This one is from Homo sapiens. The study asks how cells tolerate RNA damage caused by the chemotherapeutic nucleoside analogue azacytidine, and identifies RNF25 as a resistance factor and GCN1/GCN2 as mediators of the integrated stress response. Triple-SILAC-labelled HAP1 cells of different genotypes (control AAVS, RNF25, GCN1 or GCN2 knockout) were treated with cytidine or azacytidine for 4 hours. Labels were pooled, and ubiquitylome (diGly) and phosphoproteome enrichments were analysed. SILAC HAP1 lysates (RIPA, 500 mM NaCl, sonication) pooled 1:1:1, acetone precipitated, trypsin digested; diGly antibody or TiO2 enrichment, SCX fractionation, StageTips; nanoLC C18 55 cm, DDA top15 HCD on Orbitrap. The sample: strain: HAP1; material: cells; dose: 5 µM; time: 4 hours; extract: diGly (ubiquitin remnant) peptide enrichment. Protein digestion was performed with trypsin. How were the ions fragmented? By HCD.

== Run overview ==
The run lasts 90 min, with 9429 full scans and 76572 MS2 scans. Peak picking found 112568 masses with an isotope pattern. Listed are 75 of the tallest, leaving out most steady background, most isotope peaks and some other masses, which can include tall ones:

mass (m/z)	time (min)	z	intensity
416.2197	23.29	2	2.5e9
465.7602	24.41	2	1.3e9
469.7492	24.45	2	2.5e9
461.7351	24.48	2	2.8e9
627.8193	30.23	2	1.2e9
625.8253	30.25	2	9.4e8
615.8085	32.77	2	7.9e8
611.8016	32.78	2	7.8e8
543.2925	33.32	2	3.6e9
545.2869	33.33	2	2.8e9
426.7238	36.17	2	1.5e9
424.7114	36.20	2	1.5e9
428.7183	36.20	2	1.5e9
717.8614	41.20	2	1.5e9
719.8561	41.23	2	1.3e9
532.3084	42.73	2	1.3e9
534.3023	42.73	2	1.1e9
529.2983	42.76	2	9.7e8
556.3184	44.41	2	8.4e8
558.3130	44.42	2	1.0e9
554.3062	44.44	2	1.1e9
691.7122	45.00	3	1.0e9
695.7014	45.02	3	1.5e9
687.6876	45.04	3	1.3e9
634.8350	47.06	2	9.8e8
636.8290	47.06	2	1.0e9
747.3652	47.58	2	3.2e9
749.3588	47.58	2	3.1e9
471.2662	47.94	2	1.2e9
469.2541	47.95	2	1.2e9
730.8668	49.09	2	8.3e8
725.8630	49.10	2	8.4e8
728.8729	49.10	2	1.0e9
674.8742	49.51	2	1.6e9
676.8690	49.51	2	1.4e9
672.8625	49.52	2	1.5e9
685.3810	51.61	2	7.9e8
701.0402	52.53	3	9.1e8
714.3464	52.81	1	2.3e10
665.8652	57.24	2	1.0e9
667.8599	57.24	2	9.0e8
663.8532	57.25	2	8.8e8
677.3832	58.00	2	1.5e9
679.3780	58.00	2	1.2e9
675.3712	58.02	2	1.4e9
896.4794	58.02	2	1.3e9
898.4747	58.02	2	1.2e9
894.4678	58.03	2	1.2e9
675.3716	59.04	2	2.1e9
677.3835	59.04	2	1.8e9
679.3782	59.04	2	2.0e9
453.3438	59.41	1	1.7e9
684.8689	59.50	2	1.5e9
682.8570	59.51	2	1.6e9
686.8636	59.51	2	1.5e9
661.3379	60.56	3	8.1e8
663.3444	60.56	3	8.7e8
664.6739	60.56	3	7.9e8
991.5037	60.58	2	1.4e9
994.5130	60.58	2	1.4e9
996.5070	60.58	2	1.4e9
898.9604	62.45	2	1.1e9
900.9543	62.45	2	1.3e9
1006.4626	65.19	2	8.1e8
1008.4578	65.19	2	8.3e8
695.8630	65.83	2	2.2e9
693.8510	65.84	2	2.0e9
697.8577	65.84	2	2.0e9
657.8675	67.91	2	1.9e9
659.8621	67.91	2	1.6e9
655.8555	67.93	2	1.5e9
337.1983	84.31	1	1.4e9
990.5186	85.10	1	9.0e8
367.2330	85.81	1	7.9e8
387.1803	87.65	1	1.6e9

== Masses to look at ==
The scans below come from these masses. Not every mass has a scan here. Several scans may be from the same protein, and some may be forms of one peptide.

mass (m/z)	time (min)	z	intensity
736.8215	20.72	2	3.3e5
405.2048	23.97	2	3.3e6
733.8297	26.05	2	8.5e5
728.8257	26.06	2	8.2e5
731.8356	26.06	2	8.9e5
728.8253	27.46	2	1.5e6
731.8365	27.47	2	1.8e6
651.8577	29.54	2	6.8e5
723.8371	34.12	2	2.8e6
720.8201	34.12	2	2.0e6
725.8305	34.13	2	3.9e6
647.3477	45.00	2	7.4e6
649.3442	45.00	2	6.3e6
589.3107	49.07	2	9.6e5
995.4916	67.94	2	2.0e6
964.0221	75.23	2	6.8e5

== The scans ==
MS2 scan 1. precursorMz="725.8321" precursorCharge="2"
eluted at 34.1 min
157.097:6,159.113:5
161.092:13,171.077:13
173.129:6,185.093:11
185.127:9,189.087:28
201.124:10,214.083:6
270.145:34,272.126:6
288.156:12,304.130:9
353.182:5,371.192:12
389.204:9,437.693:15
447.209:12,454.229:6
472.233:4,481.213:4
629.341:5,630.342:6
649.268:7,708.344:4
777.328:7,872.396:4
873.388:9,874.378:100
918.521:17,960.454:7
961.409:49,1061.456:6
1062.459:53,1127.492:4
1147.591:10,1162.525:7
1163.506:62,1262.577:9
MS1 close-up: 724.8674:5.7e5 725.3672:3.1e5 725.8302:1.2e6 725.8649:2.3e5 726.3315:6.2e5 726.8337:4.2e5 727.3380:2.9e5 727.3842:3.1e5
Annotated peaks: internal SP-CO = 157.10; a2 = 161.09; b2-H2O = 171.08; internal VT-CO = 173.13; internal SP = 185.09; y1 = 185.13; b2 = 189.09; internal VT = 201.12; b3-H2O = 270.15; b3 = 288.16; b4-H2O = 371.19; b4 = 389.20; y7 2+ = 437.69; y3 = 447.21; y8 2+ = 481.21; y5 = 649.27; y6 = 777.33; b9-NH3 = 872.40; y7 = 874.38; y8 = 961.41; y9 = 1062.46; y10 = 1163.51; y11 = 1262.58
Leading candidate: TSVTTSPQSDMMR[Label:13C(6)15N(4)]
Reliability: 99%
Not ruled out: none close
From: Germinal-center associated nuclear protein (MCM3AP, O60318)

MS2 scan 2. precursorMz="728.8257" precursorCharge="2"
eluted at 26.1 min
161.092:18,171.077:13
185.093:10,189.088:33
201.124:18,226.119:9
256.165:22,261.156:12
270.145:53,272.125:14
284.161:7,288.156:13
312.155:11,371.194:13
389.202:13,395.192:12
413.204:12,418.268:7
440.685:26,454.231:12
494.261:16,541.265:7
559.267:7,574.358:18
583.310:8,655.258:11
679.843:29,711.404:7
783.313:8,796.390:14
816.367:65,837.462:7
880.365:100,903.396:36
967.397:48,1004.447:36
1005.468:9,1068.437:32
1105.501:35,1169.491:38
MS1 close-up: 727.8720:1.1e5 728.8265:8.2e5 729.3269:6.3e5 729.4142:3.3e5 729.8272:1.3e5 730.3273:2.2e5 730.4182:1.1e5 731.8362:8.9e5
Compared with scan 1, this peptide measures about 5.99 Da heavier. The peaks in common include scan 1's b2, b3 and b4. Moved by the same mass, divided by the ion's charge: scan 1's y5 to 655.26, y6 to 783.31, y7 to 880.37, y7 2+ to 440.69, y8 to 967.40.
Annotated peaks: a2 = 161.09; b2-H2O = 171.08; internal SP = 185.09; b2 = 189.09; internal VT = 201.12; internal PQ = 226.12; b3-H2O = 270.15; b3 = 288.16; b4-H2O = 371.19; b4 = 389.20; y7 2+ = 440.69; b6-H2O = 559.27; y5 = 655.26; y6 = 783.31; y7-CH4SO = 816.37; y7 = 880.37; y8-CH4SO = 903.40; y8 = 967.40; b10 = 1004.45; y9 = 1068.44; y10-CH4SO = 1105.50; y10 = 1169.49
Leading candidate: TSVTTSPQSDM[Oxidation]MR
Reliability: 50%
Not ruled out: TSVTTSPQSDMM[Oxidation]R (confidence 45%)
From: Germinal-center associated nuclear protein (MCM3AP, O60318)

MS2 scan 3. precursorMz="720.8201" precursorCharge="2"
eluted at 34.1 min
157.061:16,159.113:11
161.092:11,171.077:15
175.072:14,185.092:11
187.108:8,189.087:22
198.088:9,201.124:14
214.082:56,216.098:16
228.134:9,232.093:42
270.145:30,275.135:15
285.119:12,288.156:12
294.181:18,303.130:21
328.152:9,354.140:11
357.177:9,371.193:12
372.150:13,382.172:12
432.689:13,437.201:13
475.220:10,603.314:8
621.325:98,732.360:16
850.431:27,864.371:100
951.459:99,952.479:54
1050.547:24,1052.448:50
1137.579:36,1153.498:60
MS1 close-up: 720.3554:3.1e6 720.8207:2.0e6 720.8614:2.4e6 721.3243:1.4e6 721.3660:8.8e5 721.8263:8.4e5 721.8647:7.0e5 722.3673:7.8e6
Against scan 1, the neutral mass is about 10.02 Da lighter. The peaks in common include scan 1's b2 and b3. Moved by the same mass, divided by the ion's charge: scan 1's y7 to 864.37, y7 2+ to 432.69, y9 to 1052.45, y10 to 1153.50.
Annotated peaks: a2 = 161.09; b2-H2O = 171.08; b2 = 189.09; b3-H2O = 270.15; b3 = 288.16; b4-H2O = 371.19; y7 2+ = 432.69; y3 = 437.20; y7 = 864.37; y9 = 1052.45; y10 = 1153.50
Leading candidate: TSVTTSPQSDMMR
Reliability: 90%
Not ruled out: none close
From: Germinal-center associated nuclear protein (MCM3AP, O60318)

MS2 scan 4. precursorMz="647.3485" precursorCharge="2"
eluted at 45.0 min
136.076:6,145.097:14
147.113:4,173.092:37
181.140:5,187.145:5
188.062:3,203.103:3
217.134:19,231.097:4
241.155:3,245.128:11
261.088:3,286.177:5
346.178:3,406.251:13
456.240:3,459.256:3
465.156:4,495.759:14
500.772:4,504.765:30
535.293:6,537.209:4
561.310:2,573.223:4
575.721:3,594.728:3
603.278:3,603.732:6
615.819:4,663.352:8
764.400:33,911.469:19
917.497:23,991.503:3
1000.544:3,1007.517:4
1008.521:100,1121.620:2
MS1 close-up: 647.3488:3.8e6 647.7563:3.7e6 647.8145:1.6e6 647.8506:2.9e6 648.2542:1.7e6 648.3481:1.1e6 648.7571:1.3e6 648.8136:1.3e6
Annotated peaks: a2 = 145.10; b2 = 173.09; y1 = 181.14; internal PF-CO = 217.13; internal PF = 245.13; b3 = 286.18; internal PFT = 346.18; y3 = 406.25; y7 2+ = 456.24; y8-H2O 2+ = 495.76; y8 2+ = 504.77; y4 = 535.29; y9 2+ = 561.31; internal PFTQE = 603.28; y5 = 663.35; y6 = 764.40; y7 = 911.47; y8-NH3 = 991.50; y8 = 1008.52
Leading candidate: TAIPFTQEPQR[Label:13C(6)]
Reliability: 99%
Not ruled out: none close
From: Cytoplasmic FMR1-interacting protein 2 (CYFIP2, Q96F07)

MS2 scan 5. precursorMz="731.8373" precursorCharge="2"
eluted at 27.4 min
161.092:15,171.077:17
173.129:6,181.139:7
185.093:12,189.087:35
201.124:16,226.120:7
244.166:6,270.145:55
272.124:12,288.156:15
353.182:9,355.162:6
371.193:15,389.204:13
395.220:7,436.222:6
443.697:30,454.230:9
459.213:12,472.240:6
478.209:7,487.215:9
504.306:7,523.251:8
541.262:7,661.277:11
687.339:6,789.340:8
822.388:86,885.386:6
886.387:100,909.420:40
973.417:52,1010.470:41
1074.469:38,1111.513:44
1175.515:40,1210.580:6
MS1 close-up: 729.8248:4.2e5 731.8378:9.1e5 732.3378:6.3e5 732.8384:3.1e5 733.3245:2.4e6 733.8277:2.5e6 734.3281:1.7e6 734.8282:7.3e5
Annotated peaks: a2 = 161.09; b2-H2O = 171.08; internal VT-CO = 173.13; y1 = 181.14; internal SP = 185.09; b2 = 189.09; internal VT = 201.12; internal PQ = 226.12; b3-H2O = 270.15; b3 = 288.16; b4-H2O = 371.19; b4 = 389.20; y3-CH4SO = 395.22; y7 2+ = 443.70; y3 = 459.21; b5-H2O = 472.24; y8-H2O 2+ = 478.21; y8 2+ = 487.22; y5 = 661.28; y6 = 789.34; y7-CH4SO = 822.39; y7 = 886.39; y8-CH4SO = 909.42; y8 = 973.42; y9-CH4SO = 1010.47; y9 = 1074.47; y10-CH4SO = 1111.51; y10 = 1175.52; y11-CH4SO = 1210.58
Leading candidate: TSVTTSPQSDM[Oxidation]MR[Label:13C(6)]
Reliability: 50%
Not ruled out: TSVTTSPQSDMM[Oxidation]R[Label:13C(6)] (confidence 50%)
From: Germinal-center associated nuclear protein (MCM3AP, O60318)

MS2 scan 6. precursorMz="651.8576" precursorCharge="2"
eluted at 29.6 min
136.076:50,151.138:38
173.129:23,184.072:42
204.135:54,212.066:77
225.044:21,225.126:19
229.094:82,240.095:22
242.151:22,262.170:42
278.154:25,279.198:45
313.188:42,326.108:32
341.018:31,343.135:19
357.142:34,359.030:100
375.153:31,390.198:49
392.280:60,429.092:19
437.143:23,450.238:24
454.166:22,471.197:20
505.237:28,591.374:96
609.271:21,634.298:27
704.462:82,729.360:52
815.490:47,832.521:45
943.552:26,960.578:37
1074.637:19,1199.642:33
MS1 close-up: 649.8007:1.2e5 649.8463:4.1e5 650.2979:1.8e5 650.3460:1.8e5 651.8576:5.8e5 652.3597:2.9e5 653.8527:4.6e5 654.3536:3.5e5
Annotated peaks: y1 = 151.14; b2-NH3 = 212.07; b2 = 229.09; internal QL = 242.15; y2-NH3 = 262.17; y2 = 279.20; internal QLA = 313.19; b3-NH3 = 326.11; b3 = 343.14; y3 = 392.28; b4-NH3 = 454.17; b4 = 471.20; y5 = 591.37; y6 = 704.46; y7-NH3 = 815.49; y7 = 832.52; y8-NH3 = 943.55; y8 = 960.58; y9 = 1074.64
Leading candidate: NNNQQLAQLQK[Label:2H(4)]
Reliability: 99%
Not ruled out: none close
From: Nck-associated protein 1 (NCKAP1, Q9Y2A7)

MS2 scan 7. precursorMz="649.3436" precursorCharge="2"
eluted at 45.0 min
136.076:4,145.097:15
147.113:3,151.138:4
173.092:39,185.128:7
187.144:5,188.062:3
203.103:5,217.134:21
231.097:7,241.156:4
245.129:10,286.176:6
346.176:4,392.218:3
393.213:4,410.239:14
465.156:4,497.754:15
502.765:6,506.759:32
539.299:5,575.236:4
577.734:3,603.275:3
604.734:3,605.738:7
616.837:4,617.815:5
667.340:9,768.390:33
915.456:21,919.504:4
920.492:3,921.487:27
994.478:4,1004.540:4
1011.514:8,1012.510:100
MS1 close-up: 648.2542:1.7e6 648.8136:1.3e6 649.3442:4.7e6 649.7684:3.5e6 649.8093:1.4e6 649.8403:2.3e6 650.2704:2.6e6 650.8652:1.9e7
Relative to scan 4, this peptide measures about 3.99 Da heavier. Recurring here: scan 4's b2 and b3. Shifted by that mass: that scan's y1 to 185.13, y3 to 410.24, y5 to 667.34, y6 to 768.39, y7 to 915.46.
Annotated peaks: a2 = 145.10; b2 = 173.09; y1 = 185.13; internal PF-CO = 217.13; internal PF = 245.13; b3 = 286.18; internal PFT = 346.18; y3-NH3 = 393.21; y3 = 410.24; y8-H2O 2+ = 497.75; y8 2+ = 506.76; internal PFTQE = 603.28; y5 = 667.34; y6 = 768.39; y7 = 915.46; y8 = 1012.51
Leading candidate: TAIPFTQEPQR[Label:13C(6)15N(4)]
Reliability: 99%
Not ruled out: none close
From: Cytoplasmic FMR1-interacting protein 2 (CYFIP2, Q96F07)

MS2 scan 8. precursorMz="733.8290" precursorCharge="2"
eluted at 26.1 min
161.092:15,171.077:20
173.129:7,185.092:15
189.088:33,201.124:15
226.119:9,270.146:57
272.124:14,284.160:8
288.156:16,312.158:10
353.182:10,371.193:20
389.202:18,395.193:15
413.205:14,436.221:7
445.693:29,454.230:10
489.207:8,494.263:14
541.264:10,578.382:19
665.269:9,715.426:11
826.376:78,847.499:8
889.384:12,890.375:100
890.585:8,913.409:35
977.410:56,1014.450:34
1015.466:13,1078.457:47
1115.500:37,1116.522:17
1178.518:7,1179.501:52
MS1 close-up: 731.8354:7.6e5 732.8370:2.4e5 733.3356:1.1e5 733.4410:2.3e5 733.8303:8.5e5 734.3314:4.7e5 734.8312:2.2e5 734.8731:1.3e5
Relative to scan 1, the neutral mass is about 15.99 Da heavier. Recurring here: scan 1's b2, b3 and b4. Shifted by that mass, divided by the ion's charge: that scan's y5 to 665.27, y7 to 890.38, y7 2+ to 445.69, y8 to 977.41, y8 2+ to 489.21.
Annotated peaks: a2 = 161.09; b2-H2O = 171.08; internal VT-CO = 173.13; internal SP = 185.09; b2 = 189.09; internal VT = 201.12; internal PQ = 226.12; b3-H2O = 270.15; b3 = 288.16; b4-H2O = 371.19; b4 = 389.20; y7 2+ = 445.69; y8 2+ = 489.21; y5 = 665.27; y7-CH4SO = 826.38; y7 = 890.38; y8-CH4SO = 913.41; y8 = 977.41; y9 = 1078.46; y10-CH4SO = 1115.50; y10 = 1179.50
Leading candidate: TSVTTSPQSDM[Oxidation]MR[Label:13C(6)15N(4)]
Reliability: 50%
Not ruled out: TSVTTSPQSDMM[Oxidation]R[Label:13C(6)15N(4)] (confidence 45%)
From: Germinal-center associated nuclear protein (MCM3AP, O60318)

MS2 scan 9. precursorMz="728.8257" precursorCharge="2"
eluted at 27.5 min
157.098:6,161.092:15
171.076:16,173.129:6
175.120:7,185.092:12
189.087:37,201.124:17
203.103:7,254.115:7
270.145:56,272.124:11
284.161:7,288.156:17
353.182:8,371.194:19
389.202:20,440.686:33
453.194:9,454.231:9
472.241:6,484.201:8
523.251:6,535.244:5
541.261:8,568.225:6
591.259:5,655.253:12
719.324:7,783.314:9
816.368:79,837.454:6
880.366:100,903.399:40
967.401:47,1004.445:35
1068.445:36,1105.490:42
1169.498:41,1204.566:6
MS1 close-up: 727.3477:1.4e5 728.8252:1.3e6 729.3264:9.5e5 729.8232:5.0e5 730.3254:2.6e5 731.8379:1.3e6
Against scan 3, this peptide measures about 16.01 Da heavier. The peaks in common include scan 3's b2 and b3. Moved by the same mass, divided by the ion's charge: that scan's y7 to 880.37, y7 2+ to 440.69, y9 to 1068.45, y10 to 1169.50.
Annotated peaks: internal SP-CO = 157.10; a2 = 161.09; b2-H2O = 171.08; internal VT-CO = 173.13; y1 = 175.12; internal SP = 185.09; b2 = 189.09; internal VT = 201.12; internal TT = 203.10; b3-H2O = 270.15; b3 = 288.16; b4-H2O = 371.19; b4 = 389.20; y7 2+ = 440.69; y3 = 453.19; b5-H2O = 472.24; y8 2+ = 484.20; y4 = 568.23; y5-CH4SO = 591.26; y5 = 655.25; y6 = 783.31; y7-CH4SO = 816.37; y7 = 880.37; y8-CH4SO = 903.40; y8 = 967.40; b10 = 1004.45; y9 = 1068.45; y10-CH4SO = 1105.49; y10 = 1169.50; y11-CH4SO = 1204.57
Leading candidate: TSVTTSPQSDMM[Oxidation]R
Reliability: 50%
Not ruled out: TSVTTSPQSDM[Oxidation]MR (confidence 45%)
From: Germinal-center associated nuclear protein (MCM3AP, O60318)

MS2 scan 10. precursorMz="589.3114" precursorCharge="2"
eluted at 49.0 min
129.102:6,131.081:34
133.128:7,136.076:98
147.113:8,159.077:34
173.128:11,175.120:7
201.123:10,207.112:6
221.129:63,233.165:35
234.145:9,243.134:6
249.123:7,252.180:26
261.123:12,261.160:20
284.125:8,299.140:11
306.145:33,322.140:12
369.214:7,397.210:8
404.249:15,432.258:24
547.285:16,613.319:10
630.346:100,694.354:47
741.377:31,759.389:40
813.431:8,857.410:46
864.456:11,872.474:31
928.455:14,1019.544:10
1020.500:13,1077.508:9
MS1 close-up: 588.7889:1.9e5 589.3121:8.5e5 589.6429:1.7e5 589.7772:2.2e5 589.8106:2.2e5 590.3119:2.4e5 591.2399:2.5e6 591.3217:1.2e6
Annotated peaks: y1-H2O = 129.10; a2 = 131.08; y1 = 147.11; b2 = 159.08; y2 = 234.15; internal PEG = 284.13; b3 = 306.15; internal PEGL = 397.21; y4 = 404.25; y6-NH3 = 613.32; y6 = 630.35; y7-H2O = 741.38; y7 = 759.39; y8 = 872.47; y9 = 1019.54
Leading candidate: SAFLEPEGLSK
Reliability: 99%
Not ruled out: none close
From: Germinal-center associated nuclear protein (MCM3AP, O60318)

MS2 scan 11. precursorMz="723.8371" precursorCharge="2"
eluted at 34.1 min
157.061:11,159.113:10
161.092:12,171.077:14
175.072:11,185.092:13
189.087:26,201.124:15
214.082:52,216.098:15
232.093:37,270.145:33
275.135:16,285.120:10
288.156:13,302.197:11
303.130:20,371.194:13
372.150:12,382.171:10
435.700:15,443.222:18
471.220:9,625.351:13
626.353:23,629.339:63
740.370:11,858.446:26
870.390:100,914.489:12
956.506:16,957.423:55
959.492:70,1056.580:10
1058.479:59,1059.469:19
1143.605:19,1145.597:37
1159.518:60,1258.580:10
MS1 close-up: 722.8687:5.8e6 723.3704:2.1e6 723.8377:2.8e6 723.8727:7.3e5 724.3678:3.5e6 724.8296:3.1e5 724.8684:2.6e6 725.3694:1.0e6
Compared with scan 3, this peptide measures about 6.03 Da heavier. Shared peaks include that scan's b2 and b3. Shifted by that mass, divided by the ion's charge: that scan's y7 to 870.39, y7 2+ to 435.70, y9 to 1058.48, y10 to 1159.52.
Annotated peaks: a2 = 161.09; b2-H2O = 171.08; internal SP = 185.09; b2 = 189.09; internal VT = 201.12; internal QS = 216.10; b3-H2O = 270.15; b3 = 288.16; b4-H2O = 371.19; y7 2+ = 435.70; y3 = 443.22; y7 = 870.39; y8 = 957.42; y9 = 1058.48; y10 = 1159.52; y11 = 1258.58
Leading candidate: TSVTTSPQSDMMR[Label:13C(6)]
Reliability: 99%
Not ruled out: none close
From: Germinal-center associated nuclear protein (MCM3AP, O60318)

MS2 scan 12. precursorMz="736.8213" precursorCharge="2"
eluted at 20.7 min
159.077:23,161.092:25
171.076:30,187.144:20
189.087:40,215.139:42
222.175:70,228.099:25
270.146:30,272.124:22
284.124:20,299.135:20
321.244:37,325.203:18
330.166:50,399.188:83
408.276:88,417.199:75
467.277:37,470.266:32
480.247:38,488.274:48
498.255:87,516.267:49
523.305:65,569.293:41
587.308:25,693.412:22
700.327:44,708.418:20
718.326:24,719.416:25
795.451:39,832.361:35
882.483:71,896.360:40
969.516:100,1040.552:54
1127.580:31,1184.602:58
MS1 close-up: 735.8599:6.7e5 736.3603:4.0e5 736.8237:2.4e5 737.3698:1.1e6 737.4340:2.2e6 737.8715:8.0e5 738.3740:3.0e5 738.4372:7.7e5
Annotated peaks: a2 = 161.09; b2-H2O = 171.08; b2 = 189.09; b3-H2O = 270.15; y7-CH4SO = 832.36; y7 = 896.36
Leading candidate: TSVTTSPQSDM[Oxidation]M[Oxidation]R
Reliability: 60%
Not ruled out: none close
From: Germinal-center associated nuclear protein (MCM3AP, O60318), if the peptide is right

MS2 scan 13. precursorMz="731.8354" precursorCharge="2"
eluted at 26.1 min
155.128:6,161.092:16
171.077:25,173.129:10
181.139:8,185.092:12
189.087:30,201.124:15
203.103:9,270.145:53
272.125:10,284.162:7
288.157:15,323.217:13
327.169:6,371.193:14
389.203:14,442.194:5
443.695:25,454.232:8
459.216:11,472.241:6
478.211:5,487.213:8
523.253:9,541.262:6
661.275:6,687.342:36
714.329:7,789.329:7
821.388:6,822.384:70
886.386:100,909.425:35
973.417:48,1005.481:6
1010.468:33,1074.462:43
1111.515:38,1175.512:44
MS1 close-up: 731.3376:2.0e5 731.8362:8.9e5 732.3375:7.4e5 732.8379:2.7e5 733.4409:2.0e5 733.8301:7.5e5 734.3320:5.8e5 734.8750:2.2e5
Relative to scan 11, this peptide measures about 16.00 Da heavier. Shared peaks include scan 11's b2 and b3. Moved by the same mass, divided by the ion's charge: scan 11's y3 to 459.22, y7 to 886.39, y7 2+ to 443.70, y8 to 973.42, y9 to 1074.46.
Annotated peaks: a2 = 161.09; b2-H2O = 171.08; internal VT-CO = 173.13; y1 = 181.14; internal SP = 185.09; b2 = 189.09; internal VT = 201.12; internal TT = 203.10; b3-H2O = 270.15; b3 = 288.16; b4-H2O = 371.19; b4 = 389.20; y7 2+ = 443.70; y3 = 459.22; b5-H2O = 472.24; y8-H2O 2+ = 478.21; y8 2+ = 487.21; y5 = 661.28; y6 = 789.33; y7-CH4SO = 822.38; y7 = 886.39; y8 = 973.42; y9-CH4SO = 1010.47; y9 = 1074.46; y10-CH4SO = 1111.52; y10 = 1175.51
Leading candidate: TSVTTSPQSDM[Oxidation]MR[Label:13C(6)]
Reliability: 50%
Not ruled out: TSVTTSPQSDMM[Oxidation]R[Label:13C(6)] (confidence 50%)
From: Germinal-center associated nuclear protein (MCM3AP, O60318)

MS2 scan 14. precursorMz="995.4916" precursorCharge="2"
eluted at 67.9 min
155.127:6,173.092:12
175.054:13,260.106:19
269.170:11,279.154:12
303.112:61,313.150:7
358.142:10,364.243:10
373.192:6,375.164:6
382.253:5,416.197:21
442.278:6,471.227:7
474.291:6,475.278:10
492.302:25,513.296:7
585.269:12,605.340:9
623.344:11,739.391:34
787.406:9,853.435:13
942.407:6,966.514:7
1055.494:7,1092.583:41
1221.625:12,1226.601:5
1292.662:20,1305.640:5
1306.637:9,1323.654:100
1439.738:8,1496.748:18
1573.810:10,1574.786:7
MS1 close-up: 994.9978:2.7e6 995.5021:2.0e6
Annotated peaks: y1 = 155.13; b2 = 173.09; b4-H2O = 313.15; internal PYN = 375.16; y4 = 442.28; y5 = 605.34; y9 = 1092.58; y10 = 1221.63; y11 = 1292.66; y12 = 1439.74; y13 = 1496.75
Leading candidate: TATGYGFAEPYNLYSSLK[Label:13C(6)15N(2)]
Reliability: 99%
Not ruled out: none close
From: Phosphatidylinositol 3-kinase regulatory subunit alpha (PIK3R1, P27986)

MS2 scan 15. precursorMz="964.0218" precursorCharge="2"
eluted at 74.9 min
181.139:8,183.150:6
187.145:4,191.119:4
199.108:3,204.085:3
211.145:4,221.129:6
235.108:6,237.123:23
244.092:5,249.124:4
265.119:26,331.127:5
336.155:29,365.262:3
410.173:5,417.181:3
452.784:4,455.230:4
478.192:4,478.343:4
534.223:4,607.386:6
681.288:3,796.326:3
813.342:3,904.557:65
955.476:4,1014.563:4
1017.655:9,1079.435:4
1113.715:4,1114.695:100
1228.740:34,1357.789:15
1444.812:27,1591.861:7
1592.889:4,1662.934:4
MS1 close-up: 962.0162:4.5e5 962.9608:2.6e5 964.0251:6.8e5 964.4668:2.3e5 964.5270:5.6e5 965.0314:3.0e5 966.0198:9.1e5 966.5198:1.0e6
Annotated peaks: none
Leading candidate: no reliable match

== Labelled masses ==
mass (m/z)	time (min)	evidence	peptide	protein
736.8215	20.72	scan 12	TSVTTSPQSDM[Oxidation]M[Oxidation]R (uncertain)	MCM3AP, if the peptide is right
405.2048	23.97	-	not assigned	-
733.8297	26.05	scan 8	TSVTTSPQSDM[Oxidation]MR[Label:13C(6)15N(4)] (site uncertain)	MCM3AP
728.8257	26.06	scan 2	TSVTTSPQSDM[Oxidation]MR (site uncertain)	MCM3AP
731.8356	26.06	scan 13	TSVTTSPQSDM[Oxidation]MR[Label:13C(6)] (site uncertain)	MCM3AP
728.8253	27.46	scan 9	TSVTTSPQSDMM[Oxidation]R (site uncertain)	MCM3AP
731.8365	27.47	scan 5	TSVTTSPQSDM[Oxidation]MR[Label:13C(6)] (site uncertain)	MCM3AP
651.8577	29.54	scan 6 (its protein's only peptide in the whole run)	NNNQQLAQLQK[Label:2H(4)]	NCKAP1 (rests on one peptide)
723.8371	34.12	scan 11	TSVTTSPQSDMMR[Label:13C(6)]	MCM3AP
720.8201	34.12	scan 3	TSVTTSPQSDMMR	MCM3AP
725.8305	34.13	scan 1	TSVTTSPQSDMMR[Label:13C(6)15N(4)]	MCM3AP
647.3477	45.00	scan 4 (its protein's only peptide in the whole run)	TAIPFTQEPQR[Label:13C(6)]	CYFIP2 (rests on one peptide)
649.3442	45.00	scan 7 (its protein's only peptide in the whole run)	TAIPFTQEPQR[Label:13C(6)15N(4)]	CYFIP2 (rests on one peptide)
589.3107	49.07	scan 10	SAFLEPEGLSK	MCM3AP
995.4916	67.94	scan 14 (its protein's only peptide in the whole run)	TATGYGFAEPYNLYSSLK[Label:13C(6)15N(2)]	PIK3R1 (rests on one peptide)
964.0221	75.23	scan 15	not assigned	-

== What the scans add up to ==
- Scans 1, 2, 3, 5, 8, 9, 10, 11 and 13: 2 peptides of Germinal-center associated nuclear protein (MCM3AP, O60318). These scans cover residues 937-947 and 1921-1933 of its 1980 residues. Scan 12 may belong here too.